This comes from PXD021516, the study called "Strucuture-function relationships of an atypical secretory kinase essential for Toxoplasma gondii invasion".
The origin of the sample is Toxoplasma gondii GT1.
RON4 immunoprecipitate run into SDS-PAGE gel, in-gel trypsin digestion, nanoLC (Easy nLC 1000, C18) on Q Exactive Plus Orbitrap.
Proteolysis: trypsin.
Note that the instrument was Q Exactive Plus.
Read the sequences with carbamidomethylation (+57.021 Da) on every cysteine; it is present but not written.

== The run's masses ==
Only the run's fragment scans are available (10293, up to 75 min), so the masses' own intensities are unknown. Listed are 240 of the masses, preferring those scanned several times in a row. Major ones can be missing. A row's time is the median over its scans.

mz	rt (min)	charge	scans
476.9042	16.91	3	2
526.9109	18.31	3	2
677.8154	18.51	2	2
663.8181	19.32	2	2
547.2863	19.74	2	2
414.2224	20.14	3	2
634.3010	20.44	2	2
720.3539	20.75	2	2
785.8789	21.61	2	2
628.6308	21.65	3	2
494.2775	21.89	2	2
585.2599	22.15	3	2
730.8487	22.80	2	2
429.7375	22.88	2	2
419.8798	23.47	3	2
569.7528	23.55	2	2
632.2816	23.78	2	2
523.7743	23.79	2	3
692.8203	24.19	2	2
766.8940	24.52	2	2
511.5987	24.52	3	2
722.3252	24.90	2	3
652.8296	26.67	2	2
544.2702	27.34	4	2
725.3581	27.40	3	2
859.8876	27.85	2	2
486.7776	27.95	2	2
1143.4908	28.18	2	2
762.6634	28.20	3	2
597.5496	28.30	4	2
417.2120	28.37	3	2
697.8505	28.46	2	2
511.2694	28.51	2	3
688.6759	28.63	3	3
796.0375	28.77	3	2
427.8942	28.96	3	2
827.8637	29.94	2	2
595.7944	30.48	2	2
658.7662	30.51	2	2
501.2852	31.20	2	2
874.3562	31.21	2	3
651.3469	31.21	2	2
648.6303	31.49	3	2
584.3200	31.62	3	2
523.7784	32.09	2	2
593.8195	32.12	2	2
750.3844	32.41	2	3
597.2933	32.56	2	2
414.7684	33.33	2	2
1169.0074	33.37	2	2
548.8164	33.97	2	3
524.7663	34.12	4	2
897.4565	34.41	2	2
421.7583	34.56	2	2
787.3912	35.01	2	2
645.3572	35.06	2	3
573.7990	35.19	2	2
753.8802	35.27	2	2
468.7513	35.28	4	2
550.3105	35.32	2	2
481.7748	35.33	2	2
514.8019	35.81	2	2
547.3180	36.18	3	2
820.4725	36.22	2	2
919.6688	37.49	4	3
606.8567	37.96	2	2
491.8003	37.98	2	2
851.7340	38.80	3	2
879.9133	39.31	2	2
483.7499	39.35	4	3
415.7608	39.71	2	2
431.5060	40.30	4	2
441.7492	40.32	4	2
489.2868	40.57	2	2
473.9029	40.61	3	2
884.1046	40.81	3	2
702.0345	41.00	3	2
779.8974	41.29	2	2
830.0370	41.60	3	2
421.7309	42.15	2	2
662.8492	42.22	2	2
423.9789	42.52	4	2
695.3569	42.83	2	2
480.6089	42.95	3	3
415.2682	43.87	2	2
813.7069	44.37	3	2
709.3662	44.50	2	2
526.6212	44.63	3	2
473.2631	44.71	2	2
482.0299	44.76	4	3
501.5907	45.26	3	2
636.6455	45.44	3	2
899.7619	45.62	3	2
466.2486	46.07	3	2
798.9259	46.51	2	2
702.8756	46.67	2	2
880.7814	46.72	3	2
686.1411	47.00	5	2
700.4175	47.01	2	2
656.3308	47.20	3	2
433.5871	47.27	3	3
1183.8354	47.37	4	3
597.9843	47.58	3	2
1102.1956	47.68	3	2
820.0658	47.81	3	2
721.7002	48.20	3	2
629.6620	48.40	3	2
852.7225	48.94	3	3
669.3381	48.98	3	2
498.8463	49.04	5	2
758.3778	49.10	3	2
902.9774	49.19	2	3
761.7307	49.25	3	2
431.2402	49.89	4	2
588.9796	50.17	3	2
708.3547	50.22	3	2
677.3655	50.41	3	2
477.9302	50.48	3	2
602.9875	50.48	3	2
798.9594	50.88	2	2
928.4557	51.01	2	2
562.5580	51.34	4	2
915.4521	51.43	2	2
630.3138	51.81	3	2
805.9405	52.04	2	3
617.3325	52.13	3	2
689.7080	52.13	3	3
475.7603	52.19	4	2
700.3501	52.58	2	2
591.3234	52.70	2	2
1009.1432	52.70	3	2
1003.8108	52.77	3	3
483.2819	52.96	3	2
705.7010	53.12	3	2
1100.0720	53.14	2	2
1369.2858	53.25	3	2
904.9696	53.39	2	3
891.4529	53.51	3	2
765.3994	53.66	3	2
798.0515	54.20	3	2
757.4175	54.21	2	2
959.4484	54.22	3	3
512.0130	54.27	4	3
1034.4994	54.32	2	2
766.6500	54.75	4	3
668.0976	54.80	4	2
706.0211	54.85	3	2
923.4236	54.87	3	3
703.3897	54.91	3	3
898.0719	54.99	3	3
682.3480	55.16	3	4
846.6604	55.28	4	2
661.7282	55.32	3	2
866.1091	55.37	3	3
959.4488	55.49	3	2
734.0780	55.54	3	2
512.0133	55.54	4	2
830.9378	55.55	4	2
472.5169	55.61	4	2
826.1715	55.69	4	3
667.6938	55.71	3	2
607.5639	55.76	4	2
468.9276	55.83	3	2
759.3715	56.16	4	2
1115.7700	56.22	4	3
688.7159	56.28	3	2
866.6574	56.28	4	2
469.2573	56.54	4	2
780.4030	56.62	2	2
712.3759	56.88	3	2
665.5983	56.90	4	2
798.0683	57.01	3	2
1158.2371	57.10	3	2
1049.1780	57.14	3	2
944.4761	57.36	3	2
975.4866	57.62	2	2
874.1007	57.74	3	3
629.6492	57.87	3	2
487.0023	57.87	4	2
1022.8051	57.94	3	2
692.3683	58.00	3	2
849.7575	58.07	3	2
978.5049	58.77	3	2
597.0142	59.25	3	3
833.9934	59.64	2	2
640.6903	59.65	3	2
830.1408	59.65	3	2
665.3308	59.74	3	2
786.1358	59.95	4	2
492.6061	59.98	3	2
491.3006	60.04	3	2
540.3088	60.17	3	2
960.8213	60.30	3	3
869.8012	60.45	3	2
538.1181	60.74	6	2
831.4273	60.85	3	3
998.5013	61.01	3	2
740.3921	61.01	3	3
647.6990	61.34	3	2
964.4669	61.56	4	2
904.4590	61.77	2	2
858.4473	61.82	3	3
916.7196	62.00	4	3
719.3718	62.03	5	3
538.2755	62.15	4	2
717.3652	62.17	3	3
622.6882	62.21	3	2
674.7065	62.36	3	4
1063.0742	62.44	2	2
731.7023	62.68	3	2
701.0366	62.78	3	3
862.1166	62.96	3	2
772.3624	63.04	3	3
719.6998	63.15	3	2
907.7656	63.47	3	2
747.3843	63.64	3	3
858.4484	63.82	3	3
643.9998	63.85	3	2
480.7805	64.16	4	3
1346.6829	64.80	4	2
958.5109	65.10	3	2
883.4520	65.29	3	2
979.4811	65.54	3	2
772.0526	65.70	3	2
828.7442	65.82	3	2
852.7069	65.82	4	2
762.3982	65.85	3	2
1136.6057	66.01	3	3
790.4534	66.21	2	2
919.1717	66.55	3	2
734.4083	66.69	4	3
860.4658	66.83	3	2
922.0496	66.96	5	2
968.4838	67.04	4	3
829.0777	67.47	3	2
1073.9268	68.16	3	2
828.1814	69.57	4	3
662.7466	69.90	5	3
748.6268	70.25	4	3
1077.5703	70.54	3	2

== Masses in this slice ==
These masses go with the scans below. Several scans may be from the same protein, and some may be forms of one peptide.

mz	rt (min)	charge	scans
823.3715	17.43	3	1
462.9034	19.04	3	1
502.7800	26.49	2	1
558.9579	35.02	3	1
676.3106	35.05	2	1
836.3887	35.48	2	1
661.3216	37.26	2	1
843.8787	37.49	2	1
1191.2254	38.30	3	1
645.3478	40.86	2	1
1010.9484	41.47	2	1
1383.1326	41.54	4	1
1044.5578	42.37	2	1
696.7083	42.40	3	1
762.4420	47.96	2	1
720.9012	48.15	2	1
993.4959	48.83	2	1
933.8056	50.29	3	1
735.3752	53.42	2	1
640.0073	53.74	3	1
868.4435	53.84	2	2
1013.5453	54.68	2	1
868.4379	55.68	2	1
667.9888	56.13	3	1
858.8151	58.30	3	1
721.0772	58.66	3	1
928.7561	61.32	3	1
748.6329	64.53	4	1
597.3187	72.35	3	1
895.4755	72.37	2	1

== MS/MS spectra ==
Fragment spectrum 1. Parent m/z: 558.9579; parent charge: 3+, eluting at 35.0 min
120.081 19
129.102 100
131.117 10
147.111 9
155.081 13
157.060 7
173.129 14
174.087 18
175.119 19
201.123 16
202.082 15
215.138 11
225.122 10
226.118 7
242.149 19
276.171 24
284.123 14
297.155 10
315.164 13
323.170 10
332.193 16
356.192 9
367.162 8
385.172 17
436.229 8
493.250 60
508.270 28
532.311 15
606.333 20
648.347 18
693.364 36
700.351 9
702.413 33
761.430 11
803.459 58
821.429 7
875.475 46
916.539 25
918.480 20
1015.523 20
Proposed sequence: FKPGETPPQSLGFNR
Reliability: 99%
Fragment ions: immonium F = 120.081; y1 = 175.119; b2 = 276.171; internal-PGE = 284.123; internal-PPQ = 323.170; b3-NH3 = 356.192; internal-PGET = 385.172; y3 = 436.229; y4 = 493.250; y9^2 = 508.270; y5 = 606.333; y6 = 693.364; y13^2 = 700.351; y7 = 821.429; y8 = 918.480; y9 = 1015.523
Further peaks fit a co-eluting peptide: NSLTGLSIGGAK (2+, m/z 559.31): y1 = 147.111; b2 = 202.082; b3 = 315.164; y4 = 332.193; y6 = 532.311; y8 = 702.413; y9 = 803.459; y10 = 916.539

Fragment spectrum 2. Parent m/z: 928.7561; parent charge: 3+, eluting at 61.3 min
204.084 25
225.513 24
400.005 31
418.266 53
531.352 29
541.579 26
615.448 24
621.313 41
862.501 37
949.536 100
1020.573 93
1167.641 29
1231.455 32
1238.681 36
Proposed sequence: EGAAEQAGDDSAEEDAAFASMTVLSALK
Reliability: 90%
Fragment ions: y4 = 418.266; y5 = 531.352; y8 = 862.501; y9 = 949.536; y10 = 1020.573; y11 = 1167.641; b13 = 1231.455; y12 = 1238.681

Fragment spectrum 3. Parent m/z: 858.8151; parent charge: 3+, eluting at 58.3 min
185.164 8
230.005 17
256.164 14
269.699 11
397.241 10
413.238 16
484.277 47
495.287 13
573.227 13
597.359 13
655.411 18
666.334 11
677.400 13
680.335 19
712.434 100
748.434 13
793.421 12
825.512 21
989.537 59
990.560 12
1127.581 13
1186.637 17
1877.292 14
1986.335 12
Proposed sequence: EVLAALPPASQAQISSWLGPVQLAK
Reliability: 90%
Fragment ions: internal-LAA = 256.164; b4 = 413.238; b5 = 484.277; b6 = 597.359; y6 = 655.411; y7 = 712.434; y8 = 825.512; y19^2 = 989.537

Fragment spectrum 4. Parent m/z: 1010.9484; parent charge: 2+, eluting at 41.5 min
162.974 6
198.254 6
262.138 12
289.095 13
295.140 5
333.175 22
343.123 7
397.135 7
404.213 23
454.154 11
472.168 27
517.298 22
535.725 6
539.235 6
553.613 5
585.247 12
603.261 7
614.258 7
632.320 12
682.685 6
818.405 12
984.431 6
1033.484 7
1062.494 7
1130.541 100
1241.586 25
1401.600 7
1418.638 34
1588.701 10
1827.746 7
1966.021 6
Proposed sequence: ESDTGLCQPSQWDLAADK
Reliability: 99%
Fragment ions: y2 = 262.138; internal-CQ = 289.095; y3 = 333.175; y4 = 404.213; b5-H2O = 472.168; y5 = 517.298; b6-H2O = 585.247; b6 = 603.261; internal-PSQWD = 614.258; y6 = 632.320; y7 = 818.405; y9 = 1033.484; y10 = 1130.541; y11-NH3 = 1241.586; y12-NH3 = 1401.600; y12 = 1418.638

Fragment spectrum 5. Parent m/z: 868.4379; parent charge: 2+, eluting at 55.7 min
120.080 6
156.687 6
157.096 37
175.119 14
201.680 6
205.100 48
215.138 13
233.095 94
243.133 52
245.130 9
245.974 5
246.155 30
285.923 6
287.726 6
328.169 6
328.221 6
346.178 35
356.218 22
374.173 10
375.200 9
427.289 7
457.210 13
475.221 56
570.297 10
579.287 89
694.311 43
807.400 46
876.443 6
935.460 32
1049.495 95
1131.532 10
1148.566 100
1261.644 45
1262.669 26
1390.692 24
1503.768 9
Proposed sequence: TMLEIVNQLDGFEAR
Reliability: 99%
Fragment ions: immonium F = 120.080; y1 = 175.119; a2 = 205.100; internal-LE-CO = 215.138; b2 = 233.095; internal-LE = 243.133; internal-ML = 245.130; y2 = 246.155; b3-H2O = 328.169; b3 = 346.178; internal-LEI = 356.218; internal-MLE = 374.173; y3 = 375.200; b4-H2O = 457.210; b4 = 475.221; b5-H2O = 570.297; y5 = 579.287; y6 = 694.311; y7 = 807.400; y8 = 935.460; y9 = 1049.495; y10-NH3 = 1131.532; y10 = 1148.566; y11 = 1261.644; y12 = 1390.692; y13 = 1503.768

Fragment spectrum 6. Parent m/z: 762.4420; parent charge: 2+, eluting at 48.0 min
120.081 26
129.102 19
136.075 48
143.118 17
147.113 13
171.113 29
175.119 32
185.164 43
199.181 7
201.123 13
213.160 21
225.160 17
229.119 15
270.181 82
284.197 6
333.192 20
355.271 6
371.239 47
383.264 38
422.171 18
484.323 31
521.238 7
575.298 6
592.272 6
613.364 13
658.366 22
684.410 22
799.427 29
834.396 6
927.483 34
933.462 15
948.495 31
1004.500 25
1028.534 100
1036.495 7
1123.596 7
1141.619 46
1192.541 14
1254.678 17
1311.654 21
Proposed sequence: GIVLLTQDAELPVR
Reliability: 99%
Fragment ions: a2 = 143.118; b2 = 171.113; y1 = 175.119; internal-IV-CO = 185.164; internal-IV = 213.160; b3 = 270.181; a4 = 355.271; y3 = 371.239; b4 = 383.264; y4 = 484.323; y5 = 613.364; y7 = 799.427; y8 = 927.483; y9 = 1028.534; y10 = 1141.619

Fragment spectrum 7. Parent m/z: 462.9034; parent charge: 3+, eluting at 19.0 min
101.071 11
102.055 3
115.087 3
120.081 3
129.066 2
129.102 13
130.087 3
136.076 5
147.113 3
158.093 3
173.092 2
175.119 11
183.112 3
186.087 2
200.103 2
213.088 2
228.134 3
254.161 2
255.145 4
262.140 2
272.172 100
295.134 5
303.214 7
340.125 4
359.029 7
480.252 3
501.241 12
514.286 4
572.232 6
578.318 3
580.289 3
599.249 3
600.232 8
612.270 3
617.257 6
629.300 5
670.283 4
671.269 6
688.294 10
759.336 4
Proposed sequence: LNAENGQEIDKR
Reliability: 90%
Fragment ions: immonium Q = 101.071; immonium E = 102.055; y1-NH3 = 158.093; y1 = 175.119; b2 = 228.134; y2 = 303.214; y8^2 = 480.252; y10^2 = 580.289

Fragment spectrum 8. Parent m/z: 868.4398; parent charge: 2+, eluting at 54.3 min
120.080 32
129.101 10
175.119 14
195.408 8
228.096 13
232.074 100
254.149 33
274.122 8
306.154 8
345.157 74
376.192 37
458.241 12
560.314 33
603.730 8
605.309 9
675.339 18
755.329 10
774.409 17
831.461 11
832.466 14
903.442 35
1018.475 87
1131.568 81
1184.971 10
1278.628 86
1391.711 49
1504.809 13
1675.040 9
Proposed sequence: ACILFIDEVDAIGGSR
Reliability: 99%
Fragment ions: immonium F = 120.080; y1 = 175.119; b2 = 232.074; internal-CI = 274.122; b3 = 345.157; y4 = 376.192; b4 = 458.241; y6 = 560.314; b5 = 605.309; y7 = 675.339; y8 = 774.409; y9 = 903.442; y10 = 1018.475; y11 = 1131.568; y12 = 1278.628; y13 = 1391.711

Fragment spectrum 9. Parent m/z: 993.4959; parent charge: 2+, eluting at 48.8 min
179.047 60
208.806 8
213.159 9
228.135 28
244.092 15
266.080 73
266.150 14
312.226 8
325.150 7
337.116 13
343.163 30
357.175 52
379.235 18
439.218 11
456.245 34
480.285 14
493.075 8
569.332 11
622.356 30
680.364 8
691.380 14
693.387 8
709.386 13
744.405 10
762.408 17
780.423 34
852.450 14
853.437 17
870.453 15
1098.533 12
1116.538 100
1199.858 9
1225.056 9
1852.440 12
Proposed sequence: LNEVLTEAPPALTAASAASC
Reliability: 90%
Fragment ions: y1 = 179.047; internal-VL = 213.159; b2 = 228.135; internal-NE = 244.092; y2 = 266.080; internal-APP = 266.150; internal-NEV-H2O = 325.150; y3 = 337.116; internal-NEV = 343.163; b3 = 357.175; internal-PPAL = 379.235; b4-NH3 = 439.218; b4 = 456.245; b5 = 569.332; b8-H2O = 852.450; b8-NH3 = 853.437; b8 = 870.453; y12-H2O = 1098.533; y12 = 1116.538

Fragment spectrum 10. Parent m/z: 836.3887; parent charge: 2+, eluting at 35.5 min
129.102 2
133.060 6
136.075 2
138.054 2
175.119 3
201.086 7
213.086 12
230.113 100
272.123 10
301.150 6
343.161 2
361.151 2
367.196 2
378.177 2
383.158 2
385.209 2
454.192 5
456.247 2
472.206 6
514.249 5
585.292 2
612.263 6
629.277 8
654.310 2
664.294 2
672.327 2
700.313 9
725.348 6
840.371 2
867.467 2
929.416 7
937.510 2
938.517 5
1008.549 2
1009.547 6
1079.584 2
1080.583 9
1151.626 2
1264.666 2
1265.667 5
Proposed sequence: EAAEAIGTPVSTEDAPN
Reliability: 99%
Fragment ions: y1 = 133.060; b2 = 201.086; y2-NH3 = 213.086; y2 = 230.113; b3 = 272.123; y3 = 301.150; internal-AAEA = 343.161; b4-H2O = 383.158; internal-AEAI = 385.209; b5-H2O = 454.192; b5 = 472.206; internal-PVSTE = 514.249; b6 = 585.292; internal-PVSTED = 629.277; b8-H2O = 725.348; y9 = 929.416
Further peaks fit a co-eluting peptide: YGGGAGGAAAASSLFEKR (2+, m/z 835.42): y1 = 175.119; y8 = 937.510; y9 = 1008.549; y10 = 1079.584; y13 = 1264.666

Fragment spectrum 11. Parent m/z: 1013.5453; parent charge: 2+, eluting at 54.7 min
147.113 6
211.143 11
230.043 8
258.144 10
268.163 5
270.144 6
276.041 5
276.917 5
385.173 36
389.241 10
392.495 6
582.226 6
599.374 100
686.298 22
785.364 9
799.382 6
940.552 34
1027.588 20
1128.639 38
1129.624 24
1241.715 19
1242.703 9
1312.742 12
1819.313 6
Proposed sequence: VPATDTEALTSPLMPLLEK
Reliability: 99%
Fragment ions: y1 = 147.113; internal-PL = 211.143; y2-H2O = 258.144; b3 = 268.163; internal-PAT = 270.144; internal-PATD = 385.173; y3 = 389.241; y5 = 599.374; b8 = 785.364; y8 = 940.552; y9 = 1027.588; y10 = 1128.639; y11 = 1241.715; y12 = 1312.742

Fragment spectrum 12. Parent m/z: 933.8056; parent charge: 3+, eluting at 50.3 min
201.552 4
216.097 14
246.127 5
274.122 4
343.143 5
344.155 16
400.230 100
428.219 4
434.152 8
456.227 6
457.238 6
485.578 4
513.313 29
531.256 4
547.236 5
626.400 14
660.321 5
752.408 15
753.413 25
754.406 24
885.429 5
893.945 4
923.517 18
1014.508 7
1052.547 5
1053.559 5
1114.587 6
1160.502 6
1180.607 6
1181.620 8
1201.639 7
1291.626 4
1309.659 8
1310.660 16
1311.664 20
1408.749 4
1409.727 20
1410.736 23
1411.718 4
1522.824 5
Proposed sequence: CICILGSPIPNTSNASSCQIIIPQR
Reliability: 90%
Fragment ions: internal-NT = 216.097; a2 = 246.127; b2 = 274.122; y3 = 400.230; b3 = 434.152; y4 = 513.313; b4 = 547.236; y5 = 626.400; b5 = 660.321; b9 = 1014.508; y10 = 1201.639; y24-NH3^2 = 1311.664

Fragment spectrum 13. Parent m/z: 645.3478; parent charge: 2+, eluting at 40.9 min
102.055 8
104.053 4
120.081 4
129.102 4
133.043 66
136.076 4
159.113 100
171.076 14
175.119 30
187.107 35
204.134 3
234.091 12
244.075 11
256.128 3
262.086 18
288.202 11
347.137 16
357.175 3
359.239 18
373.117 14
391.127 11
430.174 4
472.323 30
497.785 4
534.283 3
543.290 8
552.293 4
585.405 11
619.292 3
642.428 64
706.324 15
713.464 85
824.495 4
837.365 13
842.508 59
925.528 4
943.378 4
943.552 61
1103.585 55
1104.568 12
Proposed sequence: SVCTEAGILAIR
Reliability: 99%
Fragment ions: immonium E = 102.055; immonium C(cam) = 133.043; a2 = 159.113; y1 = 175.119; b2 = 187.107; internal-CT-CO = 234.091; internal-CT-H2O = 244.075; internal-CT = 262.086; y2 = 288.202; b3 = 347.137; y3 = 359.239; internal-CTE-H2O = 373.117; internal-CTE = 391.127; b4-H2O = 430.174; y4 = 472.323; y10-H2O^2 = 543.290; y10^2 = 552.293; y5 = 585.405; y6 = 642.428; y7 = 713.464; y8-H2O = 824.495; y8 = 842.508; y9 = 943.552; y10 = 1103.585

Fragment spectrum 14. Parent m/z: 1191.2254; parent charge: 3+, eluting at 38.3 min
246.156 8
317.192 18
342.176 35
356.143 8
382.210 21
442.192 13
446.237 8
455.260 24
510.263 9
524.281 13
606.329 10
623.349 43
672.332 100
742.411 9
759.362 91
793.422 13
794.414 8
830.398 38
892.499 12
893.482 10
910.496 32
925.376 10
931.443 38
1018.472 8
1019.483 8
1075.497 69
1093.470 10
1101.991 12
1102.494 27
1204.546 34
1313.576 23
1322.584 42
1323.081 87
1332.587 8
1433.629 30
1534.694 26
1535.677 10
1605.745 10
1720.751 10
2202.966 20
Proposed sequence: NVQLSVTSVPTDQPEEQNATTQEGSTASPEEAAR
Reliability: 99%
Fragment ions: y2 = 246.156; y3 = 317.192; b3 = 342.176; internal-PEE = 356.143; internal-PTDQ = 442.192; y4 = 446.237; b4 = 455.260; b5-H2O = 524.281; b6-H2O = 623.349; y6 = 672.332; b7 = 742.411; y7 = 759.362; y8 = 830.398; b9-H2O = 910.496; y9 = 931.443; y10 = 1018.472; y10 iso1 = 1019.483; y11 = 1075.497; y21-NH3^2 = 1093.470; y21^2 = 1101.991; y21^2 iso1 = 1102.494; y12 = 1204.546; y25-H2O^2 = 1313.576; y25^2 = 1322.584; y25^2 iso1 = 1323.081; y13 = 1332.587; y14 = 1433.629; y15 = 1534.694; y16 = 1605.745; y21 = 2202.966

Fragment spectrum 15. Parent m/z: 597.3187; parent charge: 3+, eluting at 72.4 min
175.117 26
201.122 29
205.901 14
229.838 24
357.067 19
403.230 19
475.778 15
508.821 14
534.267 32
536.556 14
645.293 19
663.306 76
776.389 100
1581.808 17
Proposed sequence: DLTQALSATLLEMLDR
Reliability: 90%
Fragment ions: y1 = 175.117; a2 = 201.122; y3 = 403.230; y4 = 534.267; y5-H2O = 645.293; y5 = 663.306; y6 = 776.389

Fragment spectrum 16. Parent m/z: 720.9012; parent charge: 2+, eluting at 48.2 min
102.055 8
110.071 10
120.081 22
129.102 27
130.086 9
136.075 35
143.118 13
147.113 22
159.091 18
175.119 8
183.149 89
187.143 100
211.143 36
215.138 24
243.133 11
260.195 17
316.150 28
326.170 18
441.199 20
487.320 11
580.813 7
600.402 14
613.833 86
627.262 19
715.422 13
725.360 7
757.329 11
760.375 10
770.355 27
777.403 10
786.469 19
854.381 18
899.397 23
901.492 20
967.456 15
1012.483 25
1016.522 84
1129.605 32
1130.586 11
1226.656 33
Proposed sequence: TIPLDDADINILK
Reliability: 99%
Fragment ions: y1-H2O = 129.102; y1-NH3 = 130.086; y1 = 147.113; internal-IP-CO = 183.149; a2 = 187.143; internal-IP = 211.143; b2 = 215.138; y2 = 260.195; internal-PLD = 326.170; internal-PLDD = 441.199; y4 = 487.320; y5 = 600.402; y11^2 = 613.833; internal-PLDDAD = 627.262; y6 = 715.422; y7 = 786.469; y8 = 901.492; y9 = 1016.522; y10 = 1129.605; y11 = 1226.656

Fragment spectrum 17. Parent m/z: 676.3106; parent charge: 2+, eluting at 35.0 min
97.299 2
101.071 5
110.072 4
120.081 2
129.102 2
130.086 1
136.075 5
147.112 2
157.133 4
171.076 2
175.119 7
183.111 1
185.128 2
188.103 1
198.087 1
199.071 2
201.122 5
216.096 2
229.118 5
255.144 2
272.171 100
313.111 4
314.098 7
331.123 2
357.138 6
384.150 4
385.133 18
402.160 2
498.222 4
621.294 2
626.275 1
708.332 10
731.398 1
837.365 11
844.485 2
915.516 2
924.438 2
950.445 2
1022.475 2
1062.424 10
Proposed sequence: QSDALESFSDPR
Reliability: 99%
Fragment ions: a1 = 101.071; immonium F = 120.081; internal-AL-CO = 157.133; y1 = 175.119; internal-AL = 185.128; a2 = 188.103; b2-H2O = 198.087; b2-NH3 = 199.071; b2 = 216.096; y2-NH3 = 255.144; y2 = 272.171; b3-H2O = 313.111; b3-NH3 = 314.098; b3 = 331.123; b4-H2O = 384.150; b4-NH3 = 385.133; b4 = 402.160; b5-NH3 = 498.222; y5 = 621.294; b6-H2O = 626.275; y6 = 708.332; y7 = 837.365; y8 = 950.445; b10-H2O = 1062.424

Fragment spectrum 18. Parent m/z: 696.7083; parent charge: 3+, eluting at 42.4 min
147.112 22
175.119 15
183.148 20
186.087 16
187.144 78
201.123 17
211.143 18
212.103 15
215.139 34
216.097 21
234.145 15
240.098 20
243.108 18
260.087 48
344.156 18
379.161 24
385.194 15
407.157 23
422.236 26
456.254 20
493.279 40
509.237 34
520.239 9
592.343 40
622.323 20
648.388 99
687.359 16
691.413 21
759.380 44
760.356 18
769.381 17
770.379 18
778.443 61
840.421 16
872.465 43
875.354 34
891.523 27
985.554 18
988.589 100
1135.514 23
Proposed sequence: TLSQQASAANQPLSVVAFQK
Reliability: 90%
Fragment ions: y1 = 147.112; internal-PL-CO = 183.148; internal-AN = 186.087; a2 = 187.144; internal-LS = 201.123; internal-PL = 211.143; b2 = 215.139; internal-SQ = 216.097; internal-NQ = 243.108; internal-SQQ = 344.156; y3 = 422.236; y4 = 493.279; y5 = 592.343; y6 = 691.413; b8-H2O = 769.381; y7 = 778.443; b9-H2O = 840.421; y8 = 891.523; y9 = 988.589

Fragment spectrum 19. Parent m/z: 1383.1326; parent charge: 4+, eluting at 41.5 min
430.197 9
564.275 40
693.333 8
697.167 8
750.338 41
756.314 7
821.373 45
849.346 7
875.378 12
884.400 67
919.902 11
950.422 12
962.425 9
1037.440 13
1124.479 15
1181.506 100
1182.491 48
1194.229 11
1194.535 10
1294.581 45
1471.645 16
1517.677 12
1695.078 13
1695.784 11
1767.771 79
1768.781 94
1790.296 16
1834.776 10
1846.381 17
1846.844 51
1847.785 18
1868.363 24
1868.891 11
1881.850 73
Proposed sequence: unassigned

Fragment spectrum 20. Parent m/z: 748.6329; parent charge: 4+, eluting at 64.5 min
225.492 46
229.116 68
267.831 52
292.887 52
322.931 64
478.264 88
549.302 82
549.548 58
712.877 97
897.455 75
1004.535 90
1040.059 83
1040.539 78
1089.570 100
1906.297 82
Proposed sequence: DIDNEQVVATIEQLISSHEAHIAPYAK
Reliability: 90%
Fragment ions: b2 = 229.116; y4 = 478.264; y5 = 549.302; y16^2 = 897.455; y18^2 = 1004.535; y19^2 = 1040.059; y20^2 = 1089.570

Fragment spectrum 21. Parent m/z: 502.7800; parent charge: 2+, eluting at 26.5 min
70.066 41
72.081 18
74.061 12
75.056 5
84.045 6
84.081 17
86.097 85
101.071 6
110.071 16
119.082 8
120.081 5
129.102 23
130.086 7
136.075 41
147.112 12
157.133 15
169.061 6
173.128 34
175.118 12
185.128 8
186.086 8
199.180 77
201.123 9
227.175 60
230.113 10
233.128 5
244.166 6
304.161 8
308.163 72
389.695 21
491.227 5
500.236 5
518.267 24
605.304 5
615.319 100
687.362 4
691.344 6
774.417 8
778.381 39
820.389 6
Proposed sequence: IIYPGGQTR
Reliability: 99%
Fragment ions: immonium P = 70.066; immonium T = 74.061; immonium Q-NH3 = 84.045; immonium L/I = 86.097; immonium Q = 101.071; immonium Y = 136.075; y1 = 175.118; internal-GQ = 186.086; a2 = 199.180; b2 = 227.175; internal-QT = 230.113; y6^2 = 308.163; y7^2 = 389.695; y5 = 518.267; y6 = 615.319; y7 = 778.381

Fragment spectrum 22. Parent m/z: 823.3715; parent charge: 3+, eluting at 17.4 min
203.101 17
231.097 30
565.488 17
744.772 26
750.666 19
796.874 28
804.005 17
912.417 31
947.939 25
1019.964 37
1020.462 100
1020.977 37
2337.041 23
Proposed sequence: TEAQGSAGSSPTQGHASHSVEETGR
Reliability: 60%
Fragment ions: a2 = 203.101; b2 = 231.097; y15^2 = 796.874; y18^2 = 912.417; y19^2 = 947.939; y21^2 = 1019.964

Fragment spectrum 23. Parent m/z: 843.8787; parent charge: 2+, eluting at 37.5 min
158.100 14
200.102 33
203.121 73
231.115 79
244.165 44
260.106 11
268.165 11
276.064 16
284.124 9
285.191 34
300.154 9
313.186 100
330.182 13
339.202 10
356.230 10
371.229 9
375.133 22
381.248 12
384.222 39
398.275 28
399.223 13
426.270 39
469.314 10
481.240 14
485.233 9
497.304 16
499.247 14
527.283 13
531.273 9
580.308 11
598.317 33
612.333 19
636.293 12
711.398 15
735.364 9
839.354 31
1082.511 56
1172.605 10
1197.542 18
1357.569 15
Proposed sequence: MVVCDPSYVNYDPK
Reliability: 99%
Fragment ions: a2 = 203.121; b2 = 231.115; y2 = 244.165; b3 = 330.182; internal-VCD = 375.133; y5 = 636.293; y6 = 735.364; y9 = 1082.511; y10 = 1197.542; y11 = 1357.569

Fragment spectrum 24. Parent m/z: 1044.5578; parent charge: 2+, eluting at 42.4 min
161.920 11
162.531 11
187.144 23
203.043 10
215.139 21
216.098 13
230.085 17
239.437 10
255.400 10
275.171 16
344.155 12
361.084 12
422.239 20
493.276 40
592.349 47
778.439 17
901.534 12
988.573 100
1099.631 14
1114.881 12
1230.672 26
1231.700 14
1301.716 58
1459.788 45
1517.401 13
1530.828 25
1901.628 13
The same neutral mass as scan 18, at another charge and at about the same time. Recurring here: scan 18's b2, y3, y4, y5, y7 and y9.
Proposed sequence: TLSQQASAANQPLSVVAFQK
Reliability: 99%
Fragment ions: a2 = 187.144; b2 = 215.139; internal-SQ = 216.098; y2 = 275.171; internal-SQQ = 344.155; y3 = 422.239; y4 = 493.276; y5 = 592.349; y7 = 778.439; y9 = 988.573; y11 = 1230.672; y12 = 1301.716; y14 = 1459.788; y15 = 1530.828

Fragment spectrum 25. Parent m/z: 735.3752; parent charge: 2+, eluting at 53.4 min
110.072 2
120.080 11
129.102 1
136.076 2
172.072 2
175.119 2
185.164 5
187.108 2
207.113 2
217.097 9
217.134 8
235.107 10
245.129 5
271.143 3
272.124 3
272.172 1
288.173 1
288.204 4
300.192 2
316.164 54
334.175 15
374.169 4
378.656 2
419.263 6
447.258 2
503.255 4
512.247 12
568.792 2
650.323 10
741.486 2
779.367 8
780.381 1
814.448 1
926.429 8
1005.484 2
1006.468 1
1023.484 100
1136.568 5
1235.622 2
Proposed sequence: FSVIPFEFGSSPR
Reliability: 99%
Fragment ions: immonium F = 120.080; y1 = 175.119; internal-SV = 187.108; a2 = 207.113; b2-H2O = 217.097; internal-PF-CO = 217.134; b2 = 235.107; internal-PF = 245.129; internal-SSP = 272.124; y2 = 272.172; internal-SVI = 300.192; b3-H2O = 316.164; b3 = 334.175; internal-PFE = 374.169; a4 = 419.263; b4 = 447.258; y5 = 503.255; y9^2 = 512.247; y10^2 = 568.792; y6 = 650.323; y7 = 779.367; y8 = 926.429; y9-H2O = 1005.484; y9-NH3 = 1006.468; y9 = 1023.484; y10 = 1136.568

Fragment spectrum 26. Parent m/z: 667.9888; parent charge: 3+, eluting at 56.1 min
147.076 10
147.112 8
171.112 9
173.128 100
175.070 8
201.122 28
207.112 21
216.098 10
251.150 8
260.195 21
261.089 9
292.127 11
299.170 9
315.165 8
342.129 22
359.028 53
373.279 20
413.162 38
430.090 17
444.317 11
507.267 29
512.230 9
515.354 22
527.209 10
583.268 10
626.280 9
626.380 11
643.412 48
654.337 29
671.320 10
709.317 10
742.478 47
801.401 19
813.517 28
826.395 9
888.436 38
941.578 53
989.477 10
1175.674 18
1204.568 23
Proposed sequence: SSMEILHNTTSFFNAFR
Reliability: 99%
Fragment ions: a2 = 147.076; b2 = 175.070; y4 = 507.267; y5 = 654.337; y11^2 = 671.320; y6 = 801.401; y7 = 888.436; y8 = 989.477; y10 = 1204.568
Further peaks fit a co-eluting peptide: SINPDEAVAYGAAVQAAILK (3+, m/z 667.69): y1 = 147.112; b2 = 201.122; y2 = 260.195; b3 = 315.165; y3 = 373.279; y4 = 444.317; y5 = 515.354; y6 = 643.412; y7 = 742.478; y8 = 813.517; b8 = 826.395; y10 = 941.578; y12 = 1175.674

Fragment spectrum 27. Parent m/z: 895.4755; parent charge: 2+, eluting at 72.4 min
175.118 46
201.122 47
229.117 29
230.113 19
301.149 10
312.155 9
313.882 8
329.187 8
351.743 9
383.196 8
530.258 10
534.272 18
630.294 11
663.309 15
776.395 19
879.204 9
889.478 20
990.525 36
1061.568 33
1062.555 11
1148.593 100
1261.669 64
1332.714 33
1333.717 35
Same neutral mass as scan 15, at another charge and at about the same time. Recurring here: scan 15's y1, y4, y5 and y6.
Proposed sequence: DLTQALSATLLEMLDR
Reliability: 99%
Fragment ions: y1 = 175.118; a2 = 201.122; b2 = 229.117; internal-TQ = 230.113; internal-TQA = 301.149; b3-H2O = 312.155; y4 = 534.272; y5 = 663.309; y6 = 776.395; y7 = 889.478; y8 = 990.525; y9 = 1061.568; y10 = 1148.593; y11 = 1261.669; y12 = 1332.714; y12 iso1 = 1333.717

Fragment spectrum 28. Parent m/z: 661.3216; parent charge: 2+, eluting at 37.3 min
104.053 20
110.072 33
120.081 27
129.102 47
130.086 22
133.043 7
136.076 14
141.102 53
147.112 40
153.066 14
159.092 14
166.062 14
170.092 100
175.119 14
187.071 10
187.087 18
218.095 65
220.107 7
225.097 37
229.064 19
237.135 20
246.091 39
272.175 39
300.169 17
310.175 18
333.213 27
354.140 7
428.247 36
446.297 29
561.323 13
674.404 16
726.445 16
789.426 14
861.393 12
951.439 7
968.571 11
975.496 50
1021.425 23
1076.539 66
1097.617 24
Proposed sequence: NMTGEDLDLSVK
Reliability: 99%
Fragment ions: immonium M = 104.053; y1-H2O = 129.102; y1-NH3 = 130.086; y1 = 147.112; a2 = 218.095; b2-NH3 = 229.064; b2 = 246.091; y3 = 333.213; y4 = 446.297; y5 = 561.323; y6 = 674.404; y7 = 789.426; y9 = 975.496; y10 = 1076.539

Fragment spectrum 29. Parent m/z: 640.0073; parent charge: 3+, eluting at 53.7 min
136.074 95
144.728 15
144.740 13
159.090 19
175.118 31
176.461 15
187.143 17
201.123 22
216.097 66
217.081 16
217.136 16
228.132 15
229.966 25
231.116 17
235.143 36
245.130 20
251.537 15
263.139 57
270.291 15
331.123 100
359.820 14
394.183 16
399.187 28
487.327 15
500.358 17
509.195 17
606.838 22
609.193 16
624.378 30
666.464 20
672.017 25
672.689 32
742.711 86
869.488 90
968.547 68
Proposed sequence: TNDIYVMLVSSAHGVALK
Reliability: 90%
Fragment ions: immonium Y = 136.074; b2 = 216.097; internal-ML-CO = 217.136; internal-GVA = 228.132; internal-VM = 231.116; internal-YV-CO = 235.143; internal-ML = 245.130; internal-YV = 263.139; b3 = 331.123; y5 = 487.327; y12^2 = 606.838; y6 = 624.378; y9 = 869.488; y10 = 968.547

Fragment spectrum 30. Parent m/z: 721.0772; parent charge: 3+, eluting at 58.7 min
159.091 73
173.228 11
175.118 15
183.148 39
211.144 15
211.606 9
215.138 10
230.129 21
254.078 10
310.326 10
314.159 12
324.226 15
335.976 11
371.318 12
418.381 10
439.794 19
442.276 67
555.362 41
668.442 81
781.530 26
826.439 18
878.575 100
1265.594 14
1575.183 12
Proposed sequence: LIALHDYPSSWPLLLPAVR
Reliability: 90%
Fragment ions: immonium W = 159.091; y1 = 175.118; internal-PL-CO = 183.148; internal-PL = 211.144; internal-PLL = 324.226; y8^2 = 439.794; y4 = 442.276; y5 = 555.362; y6 = 668.442; y7 = 781.530; b7 = 826.439; y8 = 878.575

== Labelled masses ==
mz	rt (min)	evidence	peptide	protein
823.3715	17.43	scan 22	TEAQGSAGSSPTQGHASHSVEETGR (uncertain)	Rhoptry protein ROP10 (S7VV52), if the peptide is right
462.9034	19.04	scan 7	LNAENGQEIDKR	Importin-beta N-terminal domain-containing protein (S7UWB9)
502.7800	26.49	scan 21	IIYPGGQTR	Putative 26S proteasome regulatory subunit 7 (S7WFK2)
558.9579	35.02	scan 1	FKPGETPPQSLGFNR	Rab GDP dissociation inhibitor (A0A125YTR7)
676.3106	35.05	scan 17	QSDALESFSDPR	Importin-beta N-terminal domain-containing protein (S7UWB9)
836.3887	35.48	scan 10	EAAEAIGTPVSTEDAPN	Rhoptry protein ROP10 (S7VV52)
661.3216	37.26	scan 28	NMTGEDLDLSVK	Rab GDP dissociation inhibitor (A0A125YTR7)
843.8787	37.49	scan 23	MVVCDPSYVNYDPK	Rab GDP dissociation inhibitor (A0A125YTR7)
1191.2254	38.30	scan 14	NVQLSVTSVPTDQPEEQNATTQEGSTASPEEAAR	Rhoptry protein ROP10 (S7VV52)
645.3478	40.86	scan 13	SVCTEAGILAIR	Putative 26S proteasome regulatory subunit 7 (S7WFK2)
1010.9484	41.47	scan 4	ESDTGLCQPSQWDLAADK	Putative 26S proteasome regulatory subunit 7 (S7WFK2)
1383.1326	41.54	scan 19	no label	-
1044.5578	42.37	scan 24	TLSQQASAANQPLSVVAFQK	Importin-beta N-terminal domain-containing protein (S7UWB9)
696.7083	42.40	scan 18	TLSQQASAANQPLSVVAFQK	Importin-beta N-terminal domain-containing protein (S7UWB9)
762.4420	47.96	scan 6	GIVLLTQDAELPVR	Importin-beta N-terminal domain-containing protein (S7UWB9)
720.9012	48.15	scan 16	TIPLDDADINILK	Putative 26S proteasome regulatory subunit 7 (S7WFK2)
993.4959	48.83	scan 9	LNEVLTEAPPALTAASAASC	Importin-beta N-terminal domain-containing protein (S7UWB9)
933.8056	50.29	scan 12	CICILGSPIPNTSNASSCQIIIPQR	Rab GDP dissociation inhibitor (A0A125YTR7)
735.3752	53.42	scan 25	FSVIPFEFGSSPR	Rhoptry protein ROP10 (S7VV52)
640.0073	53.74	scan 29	TNDIYVMLVSSAHGVALK	Rab GDP dissociation inhibitor (A0A125YTR7)
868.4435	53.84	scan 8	ACILFIDEVDAIGGSR	Putative 26S proteasome regulatory subunit 7 (S7WFK2)
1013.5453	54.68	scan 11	VPATDTEALTSPLMPLLEK	Rab GDP dissociation inhibitor (A0A125YTR7)
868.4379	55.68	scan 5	TMLEIVNQLDGFEAR	Putative 26S proteasome regulatory subunit 7 (S7WFK2)
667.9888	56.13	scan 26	SSMEILHNTTSFFNAFR	Rhoptry protein ROP10 (S7VV52)
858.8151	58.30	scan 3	EVLAALPPASQAQISSWLGPVQLAK	Importin-beta N-terminal domain-containing protein (S7UWB9)
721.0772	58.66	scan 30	LIALHDYPSSWPLLLPAVR	Importin-beta N-terminal domain-containing protein (S7UWB9)
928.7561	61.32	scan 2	EGAAEQAGDDSAEEDAAFASMTVLSALK	Importin-beta N-terminal domain-containing protein (S7UWB9)
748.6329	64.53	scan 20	DIDNEQVVATIEQLISSHEAHIAPYAK	Importin-beta N-terminal domain-containing protein (S7UWB9)
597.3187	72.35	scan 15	DLTQALSATLLEMLDR	Importin-beta N-terminal domain-containing protein (S7UWB9)
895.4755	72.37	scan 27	DLTQALSATLLEMLDR	Importin-beta N-terminal domain-containing protein (S7UWB9)

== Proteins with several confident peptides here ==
- Scans 1, 11, 12, 23, 28 and 29: 6 peptides of Rab GDP dissociation inhibitor (TGGT1_202380, A0A125YTR7). These scans cover residues 55-69, 127-145, 289-302, 313-337, 342-359 and 436-447 of its 456 residues.
- Scans 2, 3, 6, 7, 9, 15, 17, 18, 20, 24, 27 and 30: 10 peptides of Importin-beta N-terminal domain-containing protein (TGGT1_223540, S7UWB9). These scans cover residues 135-153, 415-426, 461-480, 553-566, 605-675, 854-865 and 1051-1095 of its 1095 residues.
- Scans 4, 5, 8, 13, 16 and 21: 6 peptides of Putative 26S proteasome regulatory subunit 7 (TGGT1_277500, S7WFK2). These scans cover residues 35-47, 80-97, 113-121, 309-324, 341-355 and 430-441 of its 476 residues.
- Scans 10, 14, 25 and 26: 4 peptides of Rhoptry protein ROP10 (TGGT1_315490, S7VV52). These scans cover residues 459-471, 508-524 and 536-586 of its 586 residues. Scan 22 may belong here too.